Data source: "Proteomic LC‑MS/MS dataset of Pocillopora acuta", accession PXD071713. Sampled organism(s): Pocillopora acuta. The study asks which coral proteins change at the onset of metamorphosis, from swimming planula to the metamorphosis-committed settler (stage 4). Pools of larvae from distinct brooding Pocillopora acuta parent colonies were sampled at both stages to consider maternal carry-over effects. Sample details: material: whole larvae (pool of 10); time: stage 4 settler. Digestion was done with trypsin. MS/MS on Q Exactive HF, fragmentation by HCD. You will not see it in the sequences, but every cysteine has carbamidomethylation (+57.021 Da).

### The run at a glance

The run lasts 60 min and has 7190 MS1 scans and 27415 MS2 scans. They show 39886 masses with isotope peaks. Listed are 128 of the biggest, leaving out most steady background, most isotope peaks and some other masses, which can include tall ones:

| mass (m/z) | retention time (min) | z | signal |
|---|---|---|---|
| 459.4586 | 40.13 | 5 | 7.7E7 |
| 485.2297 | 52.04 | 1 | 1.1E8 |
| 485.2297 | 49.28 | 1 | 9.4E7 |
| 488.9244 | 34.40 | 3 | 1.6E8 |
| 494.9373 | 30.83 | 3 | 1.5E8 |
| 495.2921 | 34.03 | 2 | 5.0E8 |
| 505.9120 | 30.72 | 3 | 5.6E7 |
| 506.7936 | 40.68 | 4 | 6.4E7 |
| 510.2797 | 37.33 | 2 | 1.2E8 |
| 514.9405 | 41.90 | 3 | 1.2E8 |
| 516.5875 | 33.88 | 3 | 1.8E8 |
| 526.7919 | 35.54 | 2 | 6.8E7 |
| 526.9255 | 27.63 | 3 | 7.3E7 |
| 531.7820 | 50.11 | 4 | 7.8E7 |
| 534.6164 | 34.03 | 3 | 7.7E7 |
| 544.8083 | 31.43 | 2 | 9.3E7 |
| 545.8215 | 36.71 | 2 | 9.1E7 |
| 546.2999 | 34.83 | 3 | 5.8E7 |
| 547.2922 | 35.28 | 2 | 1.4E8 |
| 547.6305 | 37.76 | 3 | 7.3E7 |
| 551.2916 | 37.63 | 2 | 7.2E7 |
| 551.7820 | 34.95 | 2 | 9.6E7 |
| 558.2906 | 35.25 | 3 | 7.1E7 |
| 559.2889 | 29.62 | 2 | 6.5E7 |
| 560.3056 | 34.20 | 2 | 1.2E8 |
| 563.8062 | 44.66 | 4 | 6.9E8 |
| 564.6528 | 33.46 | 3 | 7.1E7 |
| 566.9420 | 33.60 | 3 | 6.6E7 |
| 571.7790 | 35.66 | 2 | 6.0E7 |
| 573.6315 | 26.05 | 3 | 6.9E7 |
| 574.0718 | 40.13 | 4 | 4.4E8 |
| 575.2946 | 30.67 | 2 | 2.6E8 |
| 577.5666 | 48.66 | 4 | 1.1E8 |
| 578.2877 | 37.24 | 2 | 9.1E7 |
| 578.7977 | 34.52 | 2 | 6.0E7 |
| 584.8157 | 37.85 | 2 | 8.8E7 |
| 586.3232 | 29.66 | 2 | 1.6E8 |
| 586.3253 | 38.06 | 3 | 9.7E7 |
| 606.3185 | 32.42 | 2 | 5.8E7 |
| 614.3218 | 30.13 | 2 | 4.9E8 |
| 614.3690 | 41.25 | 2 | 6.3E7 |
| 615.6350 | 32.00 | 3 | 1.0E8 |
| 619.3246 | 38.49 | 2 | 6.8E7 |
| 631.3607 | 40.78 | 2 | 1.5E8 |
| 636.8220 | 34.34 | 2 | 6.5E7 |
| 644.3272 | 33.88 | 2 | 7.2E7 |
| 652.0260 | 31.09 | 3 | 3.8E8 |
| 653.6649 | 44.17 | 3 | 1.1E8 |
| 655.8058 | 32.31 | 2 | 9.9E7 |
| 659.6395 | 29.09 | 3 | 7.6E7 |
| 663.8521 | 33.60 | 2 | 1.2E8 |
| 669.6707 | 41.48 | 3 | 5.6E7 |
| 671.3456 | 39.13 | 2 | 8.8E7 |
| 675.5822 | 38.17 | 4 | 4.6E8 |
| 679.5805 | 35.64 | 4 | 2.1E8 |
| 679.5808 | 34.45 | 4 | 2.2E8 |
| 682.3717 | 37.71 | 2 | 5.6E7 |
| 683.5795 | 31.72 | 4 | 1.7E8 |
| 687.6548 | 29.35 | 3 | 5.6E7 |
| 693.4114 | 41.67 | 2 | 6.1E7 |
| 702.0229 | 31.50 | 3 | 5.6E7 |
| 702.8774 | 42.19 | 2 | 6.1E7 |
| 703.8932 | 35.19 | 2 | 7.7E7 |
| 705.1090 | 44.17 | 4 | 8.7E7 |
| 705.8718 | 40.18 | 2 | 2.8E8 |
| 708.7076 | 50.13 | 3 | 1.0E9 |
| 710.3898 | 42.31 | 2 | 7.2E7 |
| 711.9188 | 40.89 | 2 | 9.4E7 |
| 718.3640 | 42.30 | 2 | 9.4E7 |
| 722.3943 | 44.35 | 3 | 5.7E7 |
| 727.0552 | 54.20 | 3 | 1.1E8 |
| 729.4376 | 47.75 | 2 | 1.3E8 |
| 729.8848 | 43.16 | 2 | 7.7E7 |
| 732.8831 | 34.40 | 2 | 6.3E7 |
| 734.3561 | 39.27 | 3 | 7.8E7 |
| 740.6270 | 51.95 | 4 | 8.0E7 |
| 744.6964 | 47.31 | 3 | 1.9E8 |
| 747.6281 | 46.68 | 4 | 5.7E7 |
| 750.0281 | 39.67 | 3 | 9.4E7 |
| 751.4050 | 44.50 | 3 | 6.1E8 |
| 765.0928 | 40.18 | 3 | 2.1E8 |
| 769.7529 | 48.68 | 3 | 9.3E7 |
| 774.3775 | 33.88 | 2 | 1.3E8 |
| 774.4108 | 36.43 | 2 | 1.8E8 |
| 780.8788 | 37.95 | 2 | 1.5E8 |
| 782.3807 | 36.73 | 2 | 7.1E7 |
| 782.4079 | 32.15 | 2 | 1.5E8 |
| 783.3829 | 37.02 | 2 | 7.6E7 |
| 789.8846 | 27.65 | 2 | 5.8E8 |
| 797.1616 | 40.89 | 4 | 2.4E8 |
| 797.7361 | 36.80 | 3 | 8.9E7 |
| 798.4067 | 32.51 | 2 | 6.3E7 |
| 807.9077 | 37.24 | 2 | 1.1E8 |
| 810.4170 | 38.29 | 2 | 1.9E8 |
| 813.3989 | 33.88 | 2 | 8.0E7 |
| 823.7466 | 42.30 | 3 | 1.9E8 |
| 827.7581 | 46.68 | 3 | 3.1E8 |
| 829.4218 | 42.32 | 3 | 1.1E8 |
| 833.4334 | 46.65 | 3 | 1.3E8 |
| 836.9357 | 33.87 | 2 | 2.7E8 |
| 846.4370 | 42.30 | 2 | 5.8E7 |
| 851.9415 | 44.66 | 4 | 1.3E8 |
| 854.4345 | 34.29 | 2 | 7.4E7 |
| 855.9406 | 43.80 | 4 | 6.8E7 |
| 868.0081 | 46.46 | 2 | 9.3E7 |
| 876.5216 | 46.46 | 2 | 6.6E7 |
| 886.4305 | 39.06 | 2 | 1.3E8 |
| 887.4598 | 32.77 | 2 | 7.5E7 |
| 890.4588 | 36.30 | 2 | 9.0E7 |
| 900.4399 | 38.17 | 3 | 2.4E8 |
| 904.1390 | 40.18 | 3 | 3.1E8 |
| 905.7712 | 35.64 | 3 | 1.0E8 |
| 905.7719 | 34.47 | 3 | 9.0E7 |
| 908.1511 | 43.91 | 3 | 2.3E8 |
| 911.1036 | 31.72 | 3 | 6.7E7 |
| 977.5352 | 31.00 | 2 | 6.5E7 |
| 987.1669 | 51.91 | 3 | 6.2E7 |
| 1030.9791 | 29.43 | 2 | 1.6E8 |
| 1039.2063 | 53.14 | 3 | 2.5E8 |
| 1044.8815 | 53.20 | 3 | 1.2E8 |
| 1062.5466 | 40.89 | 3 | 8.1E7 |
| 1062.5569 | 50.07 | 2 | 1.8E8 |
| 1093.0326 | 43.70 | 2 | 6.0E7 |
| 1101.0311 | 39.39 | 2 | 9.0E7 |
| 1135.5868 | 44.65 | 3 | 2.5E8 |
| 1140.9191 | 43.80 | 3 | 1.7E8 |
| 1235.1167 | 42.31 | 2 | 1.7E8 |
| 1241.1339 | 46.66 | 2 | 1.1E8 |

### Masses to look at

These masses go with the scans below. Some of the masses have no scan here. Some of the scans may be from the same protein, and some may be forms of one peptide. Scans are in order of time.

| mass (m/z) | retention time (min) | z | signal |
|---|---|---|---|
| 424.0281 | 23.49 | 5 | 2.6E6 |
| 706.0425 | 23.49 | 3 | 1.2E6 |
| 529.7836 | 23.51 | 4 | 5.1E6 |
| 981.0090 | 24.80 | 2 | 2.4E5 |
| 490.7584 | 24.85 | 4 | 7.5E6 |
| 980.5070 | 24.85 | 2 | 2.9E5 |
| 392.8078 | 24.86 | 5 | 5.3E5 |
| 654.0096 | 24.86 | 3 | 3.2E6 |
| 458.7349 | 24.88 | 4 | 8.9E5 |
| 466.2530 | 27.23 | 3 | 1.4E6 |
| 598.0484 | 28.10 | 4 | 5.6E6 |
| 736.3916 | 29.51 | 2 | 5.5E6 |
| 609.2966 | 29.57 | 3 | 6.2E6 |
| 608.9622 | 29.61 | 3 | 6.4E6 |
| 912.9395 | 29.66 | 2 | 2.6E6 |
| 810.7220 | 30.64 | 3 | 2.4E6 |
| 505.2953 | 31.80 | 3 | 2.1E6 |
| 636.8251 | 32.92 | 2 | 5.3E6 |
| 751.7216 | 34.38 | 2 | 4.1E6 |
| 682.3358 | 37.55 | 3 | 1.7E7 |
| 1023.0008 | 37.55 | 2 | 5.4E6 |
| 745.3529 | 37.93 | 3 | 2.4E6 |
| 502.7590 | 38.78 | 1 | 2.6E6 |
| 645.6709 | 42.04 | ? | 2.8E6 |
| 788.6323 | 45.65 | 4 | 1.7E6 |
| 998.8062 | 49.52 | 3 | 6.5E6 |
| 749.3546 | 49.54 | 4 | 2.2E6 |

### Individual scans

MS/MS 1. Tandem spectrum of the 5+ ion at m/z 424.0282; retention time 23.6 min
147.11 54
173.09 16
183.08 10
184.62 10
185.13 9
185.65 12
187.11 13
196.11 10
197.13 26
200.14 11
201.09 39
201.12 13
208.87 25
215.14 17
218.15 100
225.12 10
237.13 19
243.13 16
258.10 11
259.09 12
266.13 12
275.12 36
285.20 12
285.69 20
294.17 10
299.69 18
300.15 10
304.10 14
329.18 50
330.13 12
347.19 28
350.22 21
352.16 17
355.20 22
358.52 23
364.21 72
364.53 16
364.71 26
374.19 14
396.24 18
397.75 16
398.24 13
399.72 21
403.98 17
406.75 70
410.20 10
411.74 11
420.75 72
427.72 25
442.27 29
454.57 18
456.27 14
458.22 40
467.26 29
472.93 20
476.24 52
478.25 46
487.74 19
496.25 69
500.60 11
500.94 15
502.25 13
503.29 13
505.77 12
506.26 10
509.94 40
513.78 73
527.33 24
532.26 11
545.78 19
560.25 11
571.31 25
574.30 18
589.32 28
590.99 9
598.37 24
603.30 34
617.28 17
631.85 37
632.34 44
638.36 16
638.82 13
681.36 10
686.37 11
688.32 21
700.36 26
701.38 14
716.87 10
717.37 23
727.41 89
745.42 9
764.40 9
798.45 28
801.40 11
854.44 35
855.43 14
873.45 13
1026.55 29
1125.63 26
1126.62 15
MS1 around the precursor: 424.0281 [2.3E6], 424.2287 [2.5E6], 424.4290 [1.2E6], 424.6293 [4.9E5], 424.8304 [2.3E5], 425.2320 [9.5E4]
Assigned peaks: y2 = 218.15 | b6 = 727.41 | b9(2+) = 513.78 | b7(2+) = 420.75 | b6(2+) = 364.21 | y8(2+) = 496.25 | y1 = 147.11 | y4 = 476.24 | y3-18 = 329.18 | b11(2+) iso1 = 632.34 | y4-18 = 458.22 | b13(3+) = 509.94 | internal EA = 201.09 | b11(2+) = 631.85 | internal HH = 275.12 | y7 = 854.44 | y10(2+) = 603.30 | b9 = 1026.55 | b12(3+) = 467.26 | y5 = 589.32 | y3 = 347.19 | b10 = 1125.63 | y5-18 = 571.31 | y7(2+) = 427.72 | b4 = 527.33 | b5 = 598.37 | y6 = 717.37 | b6-18(2+) = 355.20 | y9(2+) = 545.78 | internal VH = 237.13 | y8-17(2+) = 487.74 | b5(2+) = 299.69 | internal LE-28 = 215.14 | internal DVH = 352.16 | internal EA-28 = 173.09 | internal LE = 243.13 | internal VHH = 374.19 | b8(2+) = 456.27 | internal VHHQ = 502.25 | y11(2+) = 638.82 | y2-17 = 201.12 | internal HQ = 266.13 | b2 = 285.20 | internal EAE = 330.13 | internal EE = 259.09 | y2-18 = 200.14 | b7-18(2+) = 411.74 | internal EA-18 = 183.08 | internal LAD = 300.15 | internal LE-18 = 225.12 | b13(2+) = 764.40 | internal LA = 185.13
Rank 1: RKLEAELADVHHQLEEAK
Est. probability: 0.99
From: Myosin motor domain-containing protein (pdam_00005731, A0A3M6UZZ8, Pocillopora damicornis)

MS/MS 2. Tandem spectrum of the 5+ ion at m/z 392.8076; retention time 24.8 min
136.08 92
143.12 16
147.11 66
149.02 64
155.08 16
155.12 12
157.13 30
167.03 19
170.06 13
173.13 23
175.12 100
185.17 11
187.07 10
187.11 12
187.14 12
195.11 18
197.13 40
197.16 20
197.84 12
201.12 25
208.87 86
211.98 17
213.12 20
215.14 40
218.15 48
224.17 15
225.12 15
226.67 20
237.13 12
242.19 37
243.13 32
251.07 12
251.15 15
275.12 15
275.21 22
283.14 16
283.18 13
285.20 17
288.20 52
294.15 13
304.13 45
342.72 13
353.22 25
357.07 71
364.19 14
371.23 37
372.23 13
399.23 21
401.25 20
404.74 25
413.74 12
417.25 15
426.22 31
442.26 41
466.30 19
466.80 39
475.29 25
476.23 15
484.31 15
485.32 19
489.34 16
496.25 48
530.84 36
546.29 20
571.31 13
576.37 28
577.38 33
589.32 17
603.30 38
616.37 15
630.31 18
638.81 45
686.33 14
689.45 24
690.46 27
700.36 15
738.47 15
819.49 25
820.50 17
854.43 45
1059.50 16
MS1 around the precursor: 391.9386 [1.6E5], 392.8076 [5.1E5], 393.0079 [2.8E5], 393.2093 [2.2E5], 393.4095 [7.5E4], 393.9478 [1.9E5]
Against scan 1, the neutral mass is about 156.10 Da lighter. Shared peaks include scan 1's y1, y2, y4, y5, y7, y8(2+), y10(2+) and y11(2+). Shifted by that mass: that scan's b4 to 371.23 (b3 here), b5 to 442.26 (b4 here), b6 to 571.31 (b5 here).
Assigned peaks: y1 = 147.11 | y2 = 218.15 | y8(2+) = 496.25 | y11(2+) = 638.81 | y7 = 854.43 | b4 = 442.26 | y10(2+) = 603.30 | b3 = 371.23 | b2 = 242.19 | y11(3+) = 426.22 | y2-17 = 201.12 | b3-18 = 353.22 | b4-17(2+) = 213.12 | y5 = 589.32 | y4 = 476.23 | b2-18 = 224.17 | y6-17 = 700.36 | y9(3+) = 364.19 | b5 = 571.31
Rank 1: KLEAELADVHHQLEEAK
Est. probability: 0.99
From: Myosin motor domain-containing protein (pdam_00005731, A0A3M6UZZ8, Pocillopora damicornis)

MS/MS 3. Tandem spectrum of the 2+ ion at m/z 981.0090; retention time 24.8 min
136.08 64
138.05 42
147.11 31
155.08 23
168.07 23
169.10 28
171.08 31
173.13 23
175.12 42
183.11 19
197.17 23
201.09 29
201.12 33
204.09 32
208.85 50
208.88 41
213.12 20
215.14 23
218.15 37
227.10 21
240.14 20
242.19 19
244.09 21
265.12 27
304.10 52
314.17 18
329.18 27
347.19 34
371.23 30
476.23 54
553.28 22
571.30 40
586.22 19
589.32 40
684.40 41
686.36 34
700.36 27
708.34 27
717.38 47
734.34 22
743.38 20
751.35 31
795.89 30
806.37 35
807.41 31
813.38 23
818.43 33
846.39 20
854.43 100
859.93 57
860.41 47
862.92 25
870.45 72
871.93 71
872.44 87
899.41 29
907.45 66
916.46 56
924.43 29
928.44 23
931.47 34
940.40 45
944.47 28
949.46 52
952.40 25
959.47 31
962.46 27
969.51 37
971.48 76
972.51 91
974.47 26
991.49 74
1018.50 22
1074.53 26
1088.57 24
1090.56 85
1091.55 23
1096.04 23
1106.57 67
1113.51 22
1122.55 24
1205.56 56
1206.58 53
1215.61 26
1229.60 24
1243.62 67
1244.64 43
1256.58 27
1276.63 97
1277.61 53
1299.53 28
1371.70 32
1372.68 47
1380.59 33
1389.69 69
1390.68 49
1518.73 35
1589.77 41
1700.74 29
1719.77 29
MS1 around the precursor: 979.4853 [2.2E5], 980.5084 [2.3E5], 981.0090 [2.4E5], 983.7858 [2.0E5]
Assigned peaks: y7 = 854.43 | y11 = 1276.63 | b15(2+) iso1 = 872.44 | y9 = 1090.56 | y8 = 991.49 | b8 = 870.45 | b15(2+) = 871.93 | y12 = 1389.69 | b11 = 1243.62 | b10 = 1106.57 | b16(2+) = 907.45 | y15(2+) = 859.93 | y16(2+) = 916.46 | y4 = 476.23 | y12-17 = 1372.68 | y6 = 717.38 | y14 = 1589.77 | b6 = 684.40 | y5 = 589.32 | b5 = 571.30 | b9 = 969.51 | y2 = 218.15 | y13 = 1518.73 | y3 = 347.19 | b12(2+) = 686.36 | y2-17 = 201.12 | b12 = 1371.70 | y1 = 147.11 | b14(2+) = 807.41 | b3 = 371.23 | internal EA = 201.09 | y6-17 = 700.36 | y3-18 = 329.18 | y8-17 = 974.47 | b15-18(2+) = 862.92 | b10-18 = 1088.57 | b2 = 242.19
Rank 1: KLEAELADVHHQLEEAK selected as M+1
Est. probability: 0.99
From: Myosin motor domain-containing protein (pdam_00005731, A0A3M6UZZ8, Pocillopora damicornis)

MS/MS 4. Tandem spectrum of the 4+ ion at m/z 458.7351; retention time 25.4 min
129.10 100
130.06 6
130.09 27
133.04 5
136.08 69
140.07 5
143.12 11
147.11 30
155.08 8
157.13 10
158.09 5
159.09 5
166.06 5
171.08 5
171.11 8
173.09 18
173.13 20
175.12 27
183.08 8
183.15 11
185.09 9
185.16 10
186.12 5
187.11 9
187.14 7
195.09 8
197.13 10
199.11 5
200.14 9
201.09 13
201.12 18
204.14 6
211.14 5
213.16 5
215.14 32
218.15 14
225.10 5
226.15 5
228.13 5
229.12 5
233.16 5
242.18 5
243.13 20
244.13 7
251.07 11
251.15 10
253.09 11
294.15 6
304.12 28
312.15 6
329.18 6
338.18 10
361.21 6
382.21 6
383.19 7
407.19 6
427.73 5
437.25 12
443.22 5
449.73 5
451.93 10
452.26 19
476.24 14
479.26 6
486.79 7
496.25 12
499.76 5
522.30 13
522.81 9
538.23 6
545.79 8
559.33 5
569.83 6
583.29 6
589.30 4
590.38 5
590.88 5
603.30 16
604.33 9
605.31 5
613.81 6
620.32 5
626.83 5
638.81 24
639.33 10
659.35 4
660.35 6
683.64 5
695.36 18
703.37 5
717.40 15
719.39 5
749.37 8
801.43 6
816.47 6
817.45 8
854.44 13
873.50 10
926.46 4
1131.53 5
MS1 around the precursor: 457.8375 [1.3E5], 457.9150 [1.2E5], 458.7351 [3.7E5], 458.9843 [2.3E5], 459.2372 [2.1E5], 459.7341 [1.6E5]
Against scan 2, the neutral mass is about 128.09 Da lighter. Shared peaks include scan 2's y1, y2, y4, y7, y8(2+), y10(2+) and y11(2+). Shifted by that mass: scan 2's b3 to 243.13 (b2 here), b5 to 443.22 (b4 here).
Assigned peaks: y1-18 = 129.10 | a2 = 215.14 | y1 = 147.11 | y1-17 = 130.09 | y11(2+) = 638.81 | b2 = 243.13 | y2-17 = 201.12 | y12(2+) = 695.36 | y10(2+) = 603.30 | y4 = 476.24 | y2 = 218.15 | y7 = 854.44 | y8(2+) = 496.25 | y2-18 = 200.14 | y9(2+) = 545.79 | y3-18 = 329.18 | b4 = 443.22
Rank 1: LEAELADVHHQLEEAK
Est. probability: 0.99
From: Myosin motor domain-containing protein (pdam_00005731, A0A3M6UZZ8, Pocillopora damicornis)

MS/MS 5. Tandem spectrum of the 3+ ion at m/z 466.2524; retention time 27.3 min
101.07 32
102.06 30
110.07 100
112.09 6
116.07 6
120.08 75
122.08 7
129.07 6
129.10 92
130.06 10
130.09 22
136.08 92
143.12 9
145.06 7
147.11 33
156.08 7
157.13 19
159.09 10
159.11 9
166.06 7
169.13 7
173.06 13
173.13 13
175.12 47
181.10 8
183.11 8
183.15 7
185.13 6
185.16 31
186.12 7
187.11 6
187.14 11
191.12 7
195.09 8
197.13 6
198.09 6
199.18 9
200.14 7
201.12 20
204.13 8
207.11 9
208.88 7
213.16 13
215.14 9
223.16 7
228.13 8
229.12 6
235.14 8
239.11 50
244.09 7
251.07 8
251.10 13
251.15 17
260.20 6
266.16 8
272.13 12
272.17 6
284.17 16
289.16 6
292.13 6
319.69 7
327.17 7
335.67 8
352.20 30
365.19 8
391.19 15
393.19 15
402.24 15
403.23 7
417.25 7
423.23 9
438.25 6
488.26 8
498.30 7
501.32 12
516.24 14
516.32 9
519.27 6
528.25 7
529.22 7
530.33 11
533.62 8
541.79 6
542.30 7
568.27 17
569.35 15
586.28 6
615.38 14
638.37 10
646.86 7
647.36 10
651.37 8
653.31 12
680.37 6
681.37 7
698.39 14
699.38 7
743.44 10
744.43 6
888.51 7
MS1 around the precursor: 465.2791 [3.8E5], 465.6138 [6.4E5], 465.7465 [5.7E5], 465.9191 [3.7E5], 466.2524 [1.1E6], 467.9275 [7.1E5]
Assigned peaks: Imm-H = 110.07 | y1-18 = 129.10 | y1 = 147.11 | a1 = 101.07 | internal TIH = 352.20 | Imm-E = 102.06 | y1-17 = 130.09 | b5-18 = 568.27 | y2 = 284.17 | y5 = 569.35 | y6 = 698.39 | internal ATIH = 423.23 | y2-18 = 266.16 | y4 = 498.30 | b6-18 = 681.37 | b6 = 699.38 | y9-17(2+) = 519.27 | y6-18 = 680.37 | b5 = 586.28
Rank 1: QTIQDLEATIHK
Est. probability: 0.99
From: Myosin motor domain-containing protein (pdam_00005731, A0A3M6UZZ8, Pocillopora damicornis)
Further peaks fit a co-eluting peptide: DGAQSVYHLHIHVIGGR (4+, m/z 465.50): b2 = 173.06 | y1 = 175.12 | b3 = 244.09 | y3 = 289.16 | y4 = 402.24 | y5 = 501.32 | y6 = 638.37

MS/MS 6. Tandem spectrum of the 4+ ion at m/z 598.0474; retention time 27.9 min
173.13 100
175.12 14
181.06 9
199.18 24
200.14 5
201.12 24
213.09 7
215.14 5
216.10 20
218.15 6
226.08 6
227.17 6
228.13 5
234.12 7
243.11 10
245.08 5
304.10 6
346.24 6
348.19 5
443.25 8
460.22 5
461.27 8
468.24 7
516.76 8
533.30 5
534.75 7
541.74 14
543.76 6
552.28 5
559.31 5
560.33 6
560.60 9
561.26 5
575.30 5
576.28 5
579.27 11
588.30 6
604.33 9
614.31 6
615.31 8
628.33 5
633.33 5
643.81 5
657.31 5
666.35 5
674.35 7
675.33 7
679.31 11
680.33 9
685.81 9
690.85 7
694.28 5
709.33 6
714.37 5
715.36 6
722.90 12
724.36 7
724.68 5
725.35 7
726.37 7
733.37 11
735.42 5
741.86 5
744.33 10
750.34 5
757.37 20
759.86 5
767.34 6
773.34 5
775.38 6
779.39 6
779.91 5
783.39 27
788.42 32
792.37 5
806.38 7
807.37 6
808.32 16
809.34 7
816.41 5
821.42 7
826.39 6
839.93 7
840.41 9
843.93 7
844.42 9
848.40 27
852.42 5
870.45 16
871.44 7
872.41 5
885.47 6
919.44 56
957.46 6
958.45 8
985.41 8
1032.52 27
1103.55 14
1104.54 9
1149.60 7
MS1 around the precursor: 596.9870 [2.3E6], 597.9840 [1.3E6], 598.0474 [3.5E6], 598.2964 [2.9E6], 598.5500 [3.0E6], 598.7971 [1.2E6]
Assigned peaks: a2 = 173.13 | y8 = 919.44 | y7 = 848.40 | y9 = 1032.52 | b2 = 201.12 | y10 = 1103.55 | y6 = 733.37 | y5 = 604.33 | y9(2+) = 516.76 | y6-18 = 715.36 | y10-17(2+) = 543.76 | y2 = 218.15 | y3 = 346.24 | y8(2+) = 460.22 | b19(3+) = 724.68 | y10(2+) = 552.28 | b11(2+) = 643.81 | y2-18 = 200.14
Rank 1: SLEDKLQETNQALADEEEKAK
Est. probability: 0.99
From: Myosin motor domain-containing protein (pdam_00005731, A0A3M6UZZ8, Pocillopora damicornis)

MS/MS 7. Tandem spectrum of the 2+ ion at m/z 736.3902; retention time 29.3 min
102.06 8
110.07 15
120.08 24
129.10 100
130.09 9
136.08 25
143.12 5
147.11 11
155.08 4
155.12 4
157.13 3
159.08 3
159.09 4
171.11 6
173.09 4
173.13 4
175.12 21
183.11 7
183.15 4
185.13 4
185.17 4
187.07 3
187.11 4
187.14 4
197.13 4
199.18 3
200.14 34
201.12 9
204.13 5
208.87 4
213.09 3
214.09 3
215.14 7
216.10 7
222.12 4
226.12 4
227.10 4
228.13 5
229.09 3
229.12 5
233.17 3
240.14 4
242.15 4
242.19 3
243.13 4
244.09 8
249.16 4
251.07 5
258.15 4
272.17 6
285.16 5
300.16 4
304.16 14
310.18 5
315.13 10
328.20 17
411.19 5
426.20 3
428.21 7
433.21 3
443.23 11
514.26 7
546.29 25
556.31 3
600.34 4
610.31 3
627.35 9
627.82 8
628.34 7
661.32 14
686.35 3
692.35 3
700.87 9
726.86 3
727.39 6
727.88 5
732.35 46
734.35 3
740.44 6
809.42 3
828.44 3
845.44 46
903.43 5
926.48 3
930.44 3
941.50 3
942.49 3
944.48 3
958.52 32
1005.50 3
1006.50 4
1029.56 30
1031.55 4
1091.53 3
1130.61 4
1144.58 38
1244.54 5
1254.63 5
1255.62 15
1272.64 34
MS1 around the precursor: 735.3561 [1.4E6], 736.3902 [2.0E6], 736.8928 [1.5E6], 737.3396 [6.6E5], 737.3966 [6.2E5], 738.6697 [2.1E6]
Assigned peaks: y7 = 845.44 | y6 = 732.35 | y10 = 1144.58 | y11 = 1272.64 | b2 = 200.14 | y8 = 958.52 | y9 = 1029.56 | y4 = 546.29 | y1 = 175.12 | b3 = 328.20 | y11-17 = 1255.62 | y5 = 661.32 | y2 = 304.16 | b4 = 443.23 | internal QDA = 315.13 | b6 = 627.35 | internal DL-28 = 201.12 | y12(2+) = 700.87 | y11-18(2+) = 627.82 | Imm-E = 102.06 | internal QD = 244.09 | internal LE-28 = 215.14 | internal QDAL = 428.21 | internal QD-28 = 216.10 | b5 = 514.26 | b2-17 = 183.11 | b7 = 740.44 | parent-18(2+) = 727.39 | internal DL = 229.12 | y11-18 = 1254.63 | parent-17(2+) = 727.88 | b3-18 = 310.18 | internal AL = 185.13 | internal LE = 243.13 | internal DAL = 300.16 | internal AL-28 = 157.13 | internal DA = 187.07 | internal DA-28 = 159.08 | b6-17 = 610.31 | y12-17(2+) = 692.35 | y3 = 433.21 | b4-17 = 426.20 | y8-17 = 941.50
Rank 1: AKQDALIADLEER
Est. probability: 0.99
From: Myosin motor domain-containing protein (pdam_00005731, A0A3M6UZZ8, Pocillopora damicornis)

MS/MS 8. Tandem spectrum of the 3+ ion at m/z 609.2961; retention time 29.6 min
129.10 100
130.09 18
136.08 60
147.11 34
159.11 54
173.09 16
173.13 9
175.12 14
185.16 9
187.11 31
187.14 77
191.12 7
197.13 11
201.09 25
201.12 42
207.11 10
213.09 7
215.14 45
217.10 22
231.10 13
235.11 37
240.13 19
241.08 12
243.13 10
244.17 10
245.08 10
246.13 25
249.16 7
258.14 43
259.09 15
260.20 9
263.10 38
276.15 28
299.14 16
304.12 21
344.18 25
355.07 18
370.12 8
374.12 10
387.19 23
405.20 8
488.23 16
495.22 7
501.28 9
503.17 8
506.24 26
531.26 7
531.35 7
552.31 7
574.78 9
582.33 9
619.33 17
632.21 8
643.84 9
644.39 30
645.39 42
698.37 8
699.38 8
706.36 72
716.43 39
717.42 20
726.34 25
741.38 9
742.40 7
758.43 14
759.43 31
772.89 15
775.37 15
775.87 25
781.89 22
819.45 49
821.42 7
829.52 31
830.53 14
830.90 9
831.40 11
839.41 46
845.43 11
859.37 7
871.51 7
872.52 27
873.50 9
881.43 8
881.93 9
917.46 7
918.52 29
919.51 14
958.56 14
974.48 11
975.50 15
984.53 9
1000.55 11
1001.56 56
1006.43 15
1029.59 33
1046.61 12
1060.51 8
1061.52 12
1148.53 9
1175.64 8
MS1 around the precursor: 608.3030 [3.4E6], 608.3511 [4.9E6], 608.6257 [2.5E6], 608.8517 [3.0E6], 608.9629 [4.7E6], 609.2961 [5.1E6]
Assigned peaks: y1-18 = 129.10 | y6 = 706.36 | y7 = 819.45 | y14(2+) = 839.41 | y2-18 = 258.14 | b2 = 263.10 | a2 = 235.11 | y1 = 147.11 | y9-17 = 1029.59 | y8 = 918.52 | y2 = 276.15 | y4 = 506.24 | internal LTE = 344.18 | b13(2+) iso1 = 775.87 | y3-18 = 387.19 | y13(2+) = 781.89 | y1-17 = 130.09 | y5 = 619.33 | y4-18 = 488.23 | b13(2+) = 775.37 | b8 = 1006.43 | y13-18(2+) = 772.89 | y9 = 1046.61 | y14-17(2+) iso1 = 831.40 | y11-18(2+) = 643.84 | y14-17(2+) = 830.90 | b5-18 = 632.21 | y3 = 405.20 | internal DEEE = 503.17 | y10 = 1175.64 | b8-17(2+) = 495.22
Rank 1: FDEEEEKVLSLTEEK selected as M+1
Est. probability: 0.99
From: Myosin motor domain-containing protein (pdam_00005731, A0A3M6UZZ8, Pocillopora damicornis)

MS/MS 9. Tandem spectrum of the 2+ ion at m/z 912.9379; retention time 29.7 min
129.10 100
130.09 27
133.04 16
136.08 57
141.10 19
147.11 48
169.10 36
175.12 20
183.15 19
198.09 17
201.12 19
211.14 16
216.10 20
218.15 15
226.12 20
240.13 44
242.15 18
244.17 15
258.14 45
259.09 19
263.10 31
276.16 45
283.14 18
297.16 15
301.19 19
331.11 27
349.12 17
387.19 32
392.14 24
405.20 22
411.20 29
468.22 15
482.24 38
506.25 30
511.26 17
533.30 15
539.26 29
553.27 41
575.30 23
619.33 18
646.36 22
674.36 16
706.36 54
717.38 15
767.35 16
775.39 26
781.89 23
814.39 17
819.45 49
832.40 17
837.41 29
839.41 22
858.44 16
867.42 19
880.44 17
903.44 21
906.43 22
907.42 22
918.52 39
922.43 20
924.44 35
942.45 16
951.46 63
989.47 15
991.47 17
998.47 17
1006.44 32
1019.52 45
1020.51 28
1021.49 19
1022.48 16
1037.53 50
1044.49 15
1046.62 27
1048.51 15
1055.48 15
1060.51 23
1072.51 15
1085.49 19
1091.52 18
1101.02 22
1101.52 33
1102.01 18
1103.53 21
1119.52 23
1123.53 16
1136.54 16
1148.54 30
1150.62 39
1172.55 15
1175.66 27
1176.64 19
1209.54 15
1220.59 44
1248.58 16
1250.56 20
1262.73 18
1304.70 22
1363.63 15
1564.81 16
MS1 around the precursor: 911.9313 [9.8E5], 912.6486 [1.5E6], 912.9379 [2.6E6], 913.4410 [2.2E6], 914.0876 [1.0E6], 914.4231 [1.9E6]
Assigned peaks: y1-18 = 129.10 | y6 = 706.36 | y7 = 819.45 | y1 = 147.11 | y2 = 276.16 | y2-18 = 258.14 | y8 = 918.52 | y3-18 = 387.19 | b8 = 1006.44 | b2 = 263.10 | y4 = 506.25 | y10 = 1175.66 | y9 = 1046.62 | y1-17 = 130.09 | b3 = 392.14 | y13(2+) = 781.89 | b9 = 1119.52 | y14(2+) = 839.41 | y3 = 405.20 | y11 = 1304.70 | a9 = 1091.52 | y5 = 619.33 | y12(2+) = 717.38
Rank 1: FDEEEEKVLSLTEEK
Est. probability: 0.99
From: Myosin motor domain-containing protein (pdam_00005731, A0A3M6UZZ8, Pocillopora damicornis)
Further peaks fit a co-eluting peptide: CSTILM(+15.99)NGEEVALDEK (2+, m/z 912.92): b3 = 349.12 | y5 = 575.30 | y10 = 1103.53 | y11 = 1250.56

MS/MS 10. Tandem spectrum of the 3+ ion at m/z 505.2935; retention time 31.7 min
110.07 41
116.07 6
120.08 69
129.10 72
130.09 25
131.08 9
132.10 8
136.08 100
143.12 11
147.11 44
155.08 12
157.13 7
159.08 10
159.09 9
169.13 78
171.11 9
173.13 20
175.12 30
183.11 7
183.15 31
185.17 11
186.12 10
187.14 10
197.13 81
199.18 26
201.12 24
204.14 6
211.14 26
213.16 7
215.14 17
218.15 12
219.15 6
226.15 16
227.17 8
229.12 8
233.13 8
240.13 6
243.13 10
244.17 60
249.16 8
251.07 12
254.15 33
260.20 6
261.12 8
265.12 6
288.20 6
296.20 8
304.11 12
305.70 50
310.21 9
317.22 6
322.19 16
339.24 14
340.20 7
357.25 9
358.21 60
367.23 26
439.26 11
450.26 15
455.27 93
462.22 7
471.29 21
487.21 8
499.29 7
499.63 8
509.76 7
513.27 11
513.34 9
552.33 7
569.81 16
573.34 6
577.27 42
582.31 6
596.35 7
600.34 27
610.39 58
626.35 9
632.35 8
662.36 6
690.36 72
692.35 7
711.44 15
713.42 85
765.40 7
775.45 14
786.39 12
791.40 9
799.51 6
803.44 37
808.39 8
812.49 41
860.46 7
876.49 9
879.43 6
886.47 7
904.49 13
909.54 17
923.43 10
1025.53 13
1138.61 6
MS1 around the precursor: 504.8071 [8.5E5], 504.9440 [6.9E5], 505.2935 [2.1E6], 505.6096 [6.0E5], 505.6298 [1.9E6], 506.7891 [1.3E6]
Assigned peaks: Imm-Y = 136.08 | y1-18 = 129.10 | b5 = 690.36 | y2 = 244.17 | y6 = 610.39 | y6(2+) = 305.70 | y1 = 147.11 | b4 = 577.27 | b6 = 803.44 | internal PGV = 254.15 | internal PGVI = 367.23 | y1-17 = 130.09 | y2-18 = 226.15 | y7 = 711.44 | y3-18 = 339.24 | a6 = 775.45 | b7 = 904.49 | y5 = 513.34 | y3 = 357.25 | internal VIP = 310.21 | parent-17(3+) = 499.63 | parent-18(3+) = 499.29 | a5 = 662.36
Rank 1: QRYELLTPGVIPK
Est. probability: 0.99
From: Myosin motor domain-containing protein (pdam_00005731, A0A3M6UZZ8, Pocillopora damicornis)
Further peaks fit a co-eluting peptide: VPVIELPGGK (2+, m/z 504.81): b2 = 197.13 | y2 = 204.14 | b3 = 296.20 | y4 = 358.21 | y5 = 471.29 | y6 = 600.34 | y7 = 713.42 | y8 = 812.49 | y9 = 909.54

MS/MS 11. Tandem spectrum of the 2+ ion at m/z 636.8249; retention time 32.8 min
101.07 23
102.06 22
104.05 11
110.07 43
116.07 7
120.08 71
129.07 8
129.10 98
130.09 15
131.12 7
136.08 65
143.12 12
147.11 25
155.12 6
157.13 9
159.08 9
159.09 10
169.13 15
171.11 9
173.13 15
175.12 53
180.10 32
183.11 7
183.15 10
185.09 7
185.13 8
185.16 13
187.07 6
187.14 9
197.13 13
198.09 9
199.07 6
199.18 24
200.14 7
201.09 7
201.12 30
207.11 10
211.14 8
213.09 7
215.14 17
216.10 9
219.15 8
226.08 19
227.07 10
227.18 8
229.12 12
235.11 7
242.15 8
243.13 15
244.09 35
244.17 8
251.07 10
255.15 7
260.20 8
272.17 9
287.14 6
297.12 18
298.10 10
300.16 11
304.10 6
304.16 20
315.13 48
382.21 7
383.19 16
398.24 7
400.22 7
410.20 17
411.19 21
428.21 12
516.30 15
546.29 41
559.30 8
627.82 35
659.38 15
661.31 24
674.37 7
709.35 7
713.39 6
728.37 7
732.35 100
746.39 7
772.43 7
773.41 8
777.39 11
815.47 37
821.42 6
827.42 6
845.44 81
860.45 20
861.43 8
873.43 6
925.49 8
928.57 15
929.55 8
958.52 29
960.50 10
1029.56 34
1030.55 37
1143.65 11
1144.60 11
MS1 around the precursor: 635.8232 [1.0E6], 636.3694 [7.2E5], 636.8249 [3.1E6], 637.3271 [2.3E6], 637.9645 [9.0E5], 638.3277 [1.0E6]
Relative to scan 7, this peptide measures about 199.13 Da lighter. Shared peaks include that scan's y1, y2, y4, y5, y6, y7, y8 and y9. Moved by the same mass: scan 7's b4 to 244.09 (b2 here), b5 to 315.13 (b3 here), b6 to 428.21 (b4 here).
Assigned peaks: y6 = 732.35 | y7 = 845.44 | y1 = 175.12 | b3 = 315.13 | y4 = 546.29 | y9 iso1 = 1030.55 | b2 = 244.09 | parent-18(2+) = 627.82 | y9 = 1029.56 | y8 = 958.52 | y5 = 661.31 | a1 = 101.07 | Imm-E = 102.06 | b4-17 = 411.19 | y2 = 304.16 | b2-18 = 226.08 | b3-18 = 297.12 | b4-18 = 410.20 | b4 = 428.21 | internal DAL = 300.16 | b3-17 = 298.10 | b2-17 = 227.07 | a2 = 216.10 | b7-18 = 709.35 | a4 = 400.22 | a3 = 287.14 | y7-18 = 827.42
Rank 1: QDALIADLEER
Est. probability: 0.99
From: Myosin motor domain-containing protein (pdam_00005731, A0A3M6UZZ8, Pocillopora damicornis)

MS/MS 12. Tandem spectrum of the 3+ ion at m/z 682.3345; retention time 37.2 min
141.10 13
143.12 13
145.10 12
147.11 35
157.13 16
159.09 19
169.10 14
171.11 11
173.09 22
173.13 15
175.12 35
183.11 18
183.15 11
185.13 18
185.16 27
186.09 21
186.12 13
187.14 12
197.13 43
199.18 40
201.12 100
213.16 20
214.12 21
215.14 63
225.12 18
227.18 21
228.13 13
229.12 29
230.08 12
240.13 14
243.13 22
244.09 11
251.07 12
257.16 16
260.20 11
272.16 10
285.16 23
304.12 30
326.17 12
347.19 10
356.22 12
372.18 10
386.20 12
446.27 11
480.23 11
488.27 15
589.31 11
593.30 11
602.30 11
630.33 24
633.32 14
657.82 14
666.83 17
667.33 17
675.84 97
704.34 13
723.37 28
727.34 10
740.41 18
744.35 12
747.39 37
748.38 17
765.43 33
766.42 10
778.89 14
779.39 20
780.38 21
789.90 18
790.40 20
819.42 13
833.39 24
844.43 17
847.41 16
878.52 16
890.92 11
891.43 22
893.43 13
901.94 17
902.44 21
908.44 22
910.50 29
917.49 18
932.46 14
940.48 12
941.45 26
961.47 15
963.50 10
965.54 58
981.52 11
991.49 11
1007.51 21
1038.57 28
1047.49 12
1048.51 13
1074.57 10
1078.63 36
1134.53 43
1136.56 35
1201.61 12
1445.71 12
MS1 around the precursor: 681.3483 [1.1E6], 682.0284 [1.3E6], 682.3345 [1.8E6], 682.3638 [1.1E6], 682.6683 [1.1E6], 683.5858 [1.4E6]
Assigned peaks: a2 = 215.14 | y1 = 147.11 | y12(2+) = 723.37 | y7 = 833.39 | b2 = 243.13 | y15(2+) iso1 = 902.44 | y13-17(2+) iso1 = 779.39 | b2-18 = 225.12 | y11(2+) iso1 = 667.33 | y14(2+) = 844.43 | y15(2+) = 901.94 | y11(2+) = 666.83 | y8 = 961.47 | y11-18(2+) = 657.82 | y13-17(2+) = 778.89 | y6 = 704.34 | y15-17(2+) = 893.43 | y12 = 1445.71 | y10-18(2+) = 593.30 | y10(2+) = 602.30 | y5 = 589.31 | y9 = 1074.57 | y3 = 347.19
Rank 1: ELDNQLEELKEDLEAEK
Est. probability: 0.99
From: Myosin motor domain-containing protein (pdam_00005731, A0A3M6UZZ8, Pocillopora damicornis)

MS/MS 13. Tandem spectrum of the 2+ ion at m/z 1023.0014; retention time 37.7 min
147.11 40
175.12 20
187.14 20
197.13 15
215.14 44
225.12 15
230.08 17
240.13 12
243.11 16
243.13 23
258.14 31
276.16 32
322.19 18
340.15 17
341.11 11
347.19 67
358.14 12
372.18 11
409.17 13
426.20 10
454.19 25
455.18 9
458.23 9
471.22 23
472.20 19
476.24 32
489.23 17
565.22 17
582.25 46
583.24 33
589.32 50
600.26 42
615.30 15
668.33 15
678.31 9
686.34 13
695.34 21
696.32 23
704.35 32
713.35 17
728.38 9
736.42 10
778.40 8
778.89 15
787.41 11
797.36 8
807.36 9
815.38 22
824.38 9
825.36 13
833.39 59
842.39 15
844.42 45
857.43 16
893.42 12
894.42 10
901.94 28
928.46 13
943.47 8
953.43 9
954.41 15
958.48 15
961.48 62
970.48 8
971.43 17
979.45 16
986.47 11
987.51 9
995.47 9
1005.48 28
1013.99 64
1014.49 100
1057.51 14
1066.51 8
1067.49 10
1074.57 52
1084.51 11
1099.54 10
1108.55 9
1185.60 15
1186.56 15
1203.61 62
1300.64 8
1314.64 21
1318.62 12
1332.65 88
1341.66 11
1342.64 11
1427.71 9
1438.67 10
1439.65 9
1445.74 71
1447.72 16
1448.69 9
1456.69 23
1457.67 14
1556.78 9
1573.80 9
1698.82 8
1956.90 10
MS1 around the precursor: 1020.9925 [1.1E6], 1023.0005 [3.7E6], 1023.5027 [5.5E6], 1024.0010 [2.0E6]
Same neutral mass as scan 12, at another charge and at about the same time. The peaks in common include that scan's y5, y6, y7, y8, y9, y12, y14(2+) and y15(2+).
Assigned peaks: parent-17(2+) = 1014.49 | y11 = 1332.65 | y12 = 1445.74 | y3 = 347.19 | parent-18(2+) = 1013.99 | y8 = 961.48 | y10 = 1203.61 | y7 = 833.39 | y9 = 1074.57 | y5 = 589.32 | b5-18 = 582.25 | y14(2+) = 844.42 | a2 = 215.14 | b5 = 600.26 | y1 = 147.11 | b5-17 = 583.24 | y6 = 704.35 | y4 = 476.24 | y2 = 276.16 | y2-18 = 258.14 | y15(2+) = 901.94 | b4-18 = 454.19 | internal LDNQ = 471.22 | b2 = 243.13 | b12 = 1456.69 | b6-17 = 696.32 | y7-18 = 815.38 | b6-18 = 695.34 | y11-18 = 1314.64 | b4 = 472.20 | b3-18 = 340.15 | b8 = 971.43 | b6 = 713.35 | internal DN = 230.08 | internal NQ = 243.11 | b2-18 = 225.12 | y13-17(2+) = 778.89 | y10-18 = 1185.60 | b8-17 = 954.41 | y16(2+) = 958.48 | b7 = 842.39 | y6-18 = 686.34 | b7-17 = 825.36 | internal DNQ = 358.14 | y15-17(2+) = 893.42 | b9 = 1084.51 | b11 = 1341.66 | y13(2+) = 787.41 | internal LEE = 372.18 | b9-17 = 1067.49 | b12-18 = 1438.67 | y13-17 = 1556.78 | b7-18 = 824.38 | y12-18 = 1427.71 | b8-18 = 953.43 | y13 = 1573.80 | b4-17 = 455.18 | b12-17 = 1439.65 | y4-18 = 458.23 | y8-18 = 943.47 | b14 = 1698.82 | y13-18(2+) = 778.40 | b9-18 = 1066.51
Rank 1: ELDNQLEELKEDLEAEK
Est. probability: 0.99
From: Myosin motor domain-containing protein (pdam_00005731, A0A3M6UZZ8, Pocillopora damicornis)

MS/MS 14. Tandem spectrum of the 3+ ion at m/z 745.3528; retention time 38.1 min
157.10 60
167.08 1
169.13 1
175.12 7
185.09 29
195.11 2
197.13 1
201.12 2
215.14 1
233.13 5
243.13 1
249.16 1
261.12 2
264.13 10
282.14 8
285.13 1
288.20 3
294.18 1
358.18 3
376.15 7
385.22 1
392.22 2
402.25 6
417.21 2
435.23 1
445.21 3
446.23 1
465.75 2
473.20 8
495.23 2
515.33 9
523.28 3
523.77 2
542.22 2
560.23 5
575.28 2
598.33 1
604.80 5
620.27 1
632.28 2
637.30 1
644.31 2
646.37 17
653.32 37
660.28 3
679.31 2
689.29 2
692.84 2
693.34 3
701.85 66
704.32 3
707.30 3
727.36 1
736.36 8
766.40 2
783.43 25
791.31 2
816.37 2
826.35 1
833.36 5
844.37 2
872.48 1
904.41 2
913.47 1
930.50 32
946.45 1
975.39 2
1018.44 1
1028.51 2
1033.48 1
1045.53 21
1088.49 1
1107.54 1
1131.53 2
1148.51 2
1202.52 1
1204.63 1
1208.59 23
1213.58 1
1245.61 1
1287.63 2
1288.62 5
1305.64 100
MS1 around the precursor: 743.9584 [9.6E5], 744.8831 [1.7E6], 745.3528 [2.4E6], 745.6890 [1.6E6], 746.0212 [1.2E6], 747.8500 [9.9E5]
Assigned peaks: y1 = 175.12 | b11 = 1288.62 | y7 = 833.36 | b12-17(2+) iso1 = 693.34 | y6 = 704.32 | b12-17(2+) = 692.84 | y10 = 1148.51 | y5 = 575.28 | y8 = 946.45 | y4 = 446.23 | y9 = 1033.48
Rank 1: LMKDIQDLEDSLEEEEAAR
Est. probability: 0.90
From: Myosin motor domain-containing protein (pdam_00005731, A0A3M6UZZ8, Pocillopora damicornis)

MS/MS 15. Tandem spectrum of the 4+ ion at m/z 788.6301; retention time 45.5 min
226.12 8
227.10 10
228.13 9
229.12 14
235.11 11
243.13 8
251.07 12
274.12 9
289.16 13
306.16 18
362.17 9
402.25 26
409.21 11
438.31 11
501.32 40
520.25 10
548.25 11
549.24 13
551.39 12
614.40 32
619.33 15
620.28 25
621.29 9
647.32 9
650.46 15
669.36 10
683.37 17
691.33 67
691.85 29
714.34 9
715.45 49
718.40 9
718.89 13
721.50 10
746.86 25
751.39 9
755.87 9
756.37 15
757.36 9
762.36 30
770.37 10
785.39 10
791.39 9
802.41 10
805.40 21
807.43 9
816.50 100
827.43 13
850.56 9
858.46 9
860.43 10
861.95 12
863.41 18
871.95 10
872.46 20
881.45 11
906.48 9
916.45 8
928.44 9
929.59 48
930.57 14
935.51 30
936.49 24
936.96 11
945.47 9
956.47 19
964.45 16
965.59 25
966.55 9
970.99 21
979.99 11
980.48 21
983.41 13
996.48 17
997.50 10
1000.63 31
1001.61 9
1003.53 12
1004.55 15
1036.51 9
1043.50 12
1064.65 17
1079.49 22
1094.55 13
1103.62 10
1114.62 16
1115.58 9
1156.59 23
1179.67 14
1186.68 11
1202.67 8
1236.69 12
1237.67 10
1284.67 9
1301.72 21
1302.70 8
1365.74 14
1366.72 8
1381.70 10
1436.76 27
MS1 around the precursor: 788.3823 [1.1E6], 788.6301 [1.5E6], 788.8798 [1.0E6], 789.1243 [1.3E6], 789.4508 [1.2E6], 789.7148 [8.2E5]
Assigned peaks: y6 = 691.33 | y7 = 762.36 | y5 = 620.28 | b10 = 1156.59 | y10 = 1079.49 | b17-18(2+) = 970.99 | b8 = 956.47 | y8 = 863.41 | y2 = 306.16 | y9 = 964.45 | y4 = 549.24 | b7 = 827.43 | b9 = 1043.50 | b17(2+) = 979.99 | b15(2+) = 871.95 | b18(2+) = 1036.51 | b14(2+) = 807.43 | b6 = 714.34 | b11 = 1284.67
Rank 1: RELGEELESLKSELEESIDTTAAAQDMR selected as M+1
Est. probability: 0.99
From: Myosin motor domain-containing protein (pdam_00005731, A0A3M6UZZ8, Pocillopora damicornis)

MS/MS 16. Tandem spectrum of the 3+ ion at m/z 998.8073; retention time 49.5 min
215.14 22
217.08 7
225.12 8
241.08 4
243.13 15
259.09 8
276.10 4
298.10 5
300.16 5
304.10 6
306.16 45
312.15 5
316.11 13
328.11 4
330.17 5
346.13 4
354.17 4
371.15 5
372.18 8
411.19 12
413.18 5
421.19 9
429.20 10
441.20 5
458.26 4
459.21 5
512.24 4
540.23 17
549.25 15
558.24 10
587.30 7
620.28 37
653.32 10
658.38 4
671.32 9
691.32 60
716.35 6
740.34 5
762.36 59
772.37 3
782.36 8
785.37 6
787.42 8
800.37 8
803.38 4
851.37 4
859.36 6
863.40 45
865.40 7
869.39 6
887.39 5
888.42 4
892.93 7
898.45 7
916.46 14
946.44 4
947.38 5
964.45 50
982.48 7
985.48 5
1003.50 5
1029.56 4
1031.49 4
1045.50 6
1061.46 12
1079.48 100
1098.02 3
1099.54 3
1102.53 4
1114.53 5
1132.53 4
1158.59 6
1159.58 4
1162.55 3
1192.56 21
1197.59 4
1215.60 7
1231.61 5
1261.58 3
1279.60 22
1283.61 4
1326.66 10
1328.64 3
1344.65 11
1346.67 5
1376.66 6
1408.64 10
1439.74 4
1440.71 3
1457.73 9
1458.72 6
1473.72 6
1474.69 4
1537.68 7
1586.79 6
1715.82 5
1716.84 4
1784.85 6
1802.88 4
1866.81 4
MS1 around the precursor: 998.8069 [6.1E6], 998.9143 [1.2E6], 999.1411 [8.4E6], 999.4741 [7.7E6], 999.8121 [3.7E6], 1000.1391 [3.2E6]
Assigned peaks: y10 = 1079.48 | y6 = 691.32 | y7 = 762.36 | y9 = 964.45 | y8 = 863.40 | y2 = 306.16 | y5 = 620.28 | a2 = 215.14 | y12 = 1279.60 | y11 = 1192.56 | b5-18 = 540.23 | b2 = 243.13 | y4 = 549.25 | internal GEE = 316.11 | b4-18 = 411.19 | y10-18 = 1061.46 | b12 = 1344.65 | b4 = 429.20 | y13 = 1408.64 | b5 = 558.24 | b6-18 = 653.32 | b6 = 671.32 | b13 = 1457.73 | y3 = 421.19 | internal EE = 259.09 | b7 = 800.37 | b7-18 = 782.36 | b2-18 = 225.12 | internal EEL = 372.18 | y14 = 1537.68 | internal ES = 217.08 | b11 = 1215.60 | b16-18(2+) = 892.93 | b9-18 = 982.48 | b14 = 1586.79 | y19-18(2+) = 1045.50 | b14-17(2+) = 785.37 | b16-18 = 1784.85 | b8-18 = 869.39 | internal ELES = 459.21 | internal LES = 330.17 | internal LES-18 = 312.15 | internal GEE-18 = 298.10 | b3 = 300.16 | b8 = 887.39 | b15 = 1715.82 | internal EES-18 = 328.11 | internal EEL-18 = 354.17 | b13-18 = 1439.74 | y23(2+) = 1283.61 | b11-18 = 1197.59 | internal EES = 346.13 | internal ESLK = 458.26 | y9-18 = 946.44 | internal EE-18 = 241.08 | a7 = 772.37 | y21(2+) = 1162.55 | y12-18 = 1261.58 | b13-17 = 1440.71 | y20(2+) = 1098.02
Rank 1: ELGEELESLKSELEESIDTTAAAQDMR
Est. probability: 0.99
From: Myosin motor domain-containing protein (pdam_00005731, A0A3M6UZZ8, Pocillopora damicornis)

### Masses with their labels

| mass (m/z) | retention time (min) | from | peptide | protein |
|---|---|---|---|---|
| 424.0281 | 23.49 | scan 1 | RKLEAELADVHHQLEEAK | Myosin motor domain-containing protein (A0A3M6UZZ8) |
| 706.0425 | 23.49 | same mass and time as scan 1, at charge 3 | RKLEAELADVHHQLEEAK | Myosin motor domain-containing protein (A0A3M6UZZ8) |
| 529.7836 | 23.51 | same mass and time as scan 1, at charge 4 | RKLEAELADVHHQLEEAK | Myosin motor domain-containing protein (A0A3M6UZZ8) |
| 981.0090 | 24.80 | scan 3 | KLEAELADVHHQLEEAK selected as M+1 | Myosin motor domain-containing protein (A0A3M6UZZ8) |
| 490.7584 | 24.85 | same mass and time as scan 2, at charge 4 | KLEAELADVHHQLEEAK | Myosin motor domain-containing protein (A0A3M6UZZ8) |
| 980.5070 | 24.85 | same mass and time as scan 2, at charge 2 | KLEAELADVHHQLEEAK | Myosin motor domain-containing protein (A0A3M6UZZ8) |
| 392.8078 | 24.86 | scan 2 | KLEAELADVHHQLEEAK | Myosin motor domain-containing protein (A0A3M6UZZ8) |
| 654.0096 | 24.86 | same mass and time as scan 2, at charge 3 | KLEAELADVHHQLEEAK | Myosin motor domain-containing protein (A0A3M6UZZ8) |
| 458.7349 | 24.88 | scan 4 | LEAELADVHHQLEEAK | Myosin motor domain-containing protein (A0A3M6UZZ8) |
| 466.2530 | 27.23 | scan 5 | QTIQDLEATIHK | Myosin motor domain-containing protein (A0A3M6UZZ8) |
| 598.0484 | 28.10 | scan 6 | SLEDKLQETNQALADEEEKAK | Myosin motor domain-containing protein (A0A3M6UZZ8) |
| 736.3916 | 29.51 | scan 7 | AKQDALIADLEER | Myosin motor domain-containing protein (A0A3M6UZZ8) |
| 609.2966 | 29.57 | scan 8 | FDEEEEKVLSLTEEK selected as M+1 | Myosin motor domain-containing protein (A0A3M6UZZ8) |
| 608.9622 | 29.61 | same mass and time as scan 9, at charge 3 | FDEEEEKVLSLTEEK | Myosin motor domain-containing protein (A0A3M6UZZ8) |
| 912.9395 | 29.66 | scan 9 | FDEEEEKVLSLTEEK | Myosin motor domain-containing protein (A0A3M6UZZ8) |
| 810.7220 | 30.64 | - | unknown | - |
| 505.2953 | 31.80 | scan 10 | QRYELLTPGVIPK | Myosin motor domain-containing protein (A0A3M6UZZ8) |
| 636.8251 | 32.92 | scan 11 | QDALIADLEER | Myosin motor domain-containing protein (A0A3M6UZZ8) |
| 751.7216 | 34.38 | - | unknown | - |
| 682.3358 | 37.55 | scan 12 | ELDNQLEELKEDLEAEK | Myosin motor domain-containing protein (A0A3M6UZZ8) |
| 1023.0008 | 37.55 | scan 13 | ELDNQLEELKEDLEAEK | Myosin motor domain-containing protein (A0A3M6UZZ8) |
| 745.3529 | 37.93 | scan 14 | LMKDIQDLEDSLEEEEAAR | Myosin motor domain-containing protein (A0A3M6UZZ8) |
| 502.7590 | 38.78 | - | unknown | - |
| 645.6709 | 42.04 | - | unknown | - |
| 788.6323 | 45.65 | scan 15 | RELGEELESLKSELEESIDTTAAAQDMR selected as M+1 | Myosin motor domain-containing protein (A0A3M6UZZ8) |
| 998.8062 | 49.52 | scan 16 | ELGEELESLKSELEESIDTTAAAQDMR | Myosin motor domain-containing protein (A0A3M6UZZ8) |
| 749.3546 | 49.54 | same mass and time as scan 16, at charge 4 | ELGEELESLKSELEESIDTTAAAQDMR | Myosin motor domain-containing protein (A0A3M6UZZ8) |

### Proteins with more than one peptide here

- Scans 1, 2, 3, 4, 5, 6, 7, 8, 9, 10, 11, 12, 13, 14, 15 and 16: 13 peptides of Myosin motor domain-containing protein (pdam_00005731, A0A3M6UZZ8, Pocillopora damicornis). These scans cover residues 730-742, 935-949, 952-970, 1007-1027, 1034-1046, 1062-1091, 1119-1135 and 1146-1173 of its 1976 residues.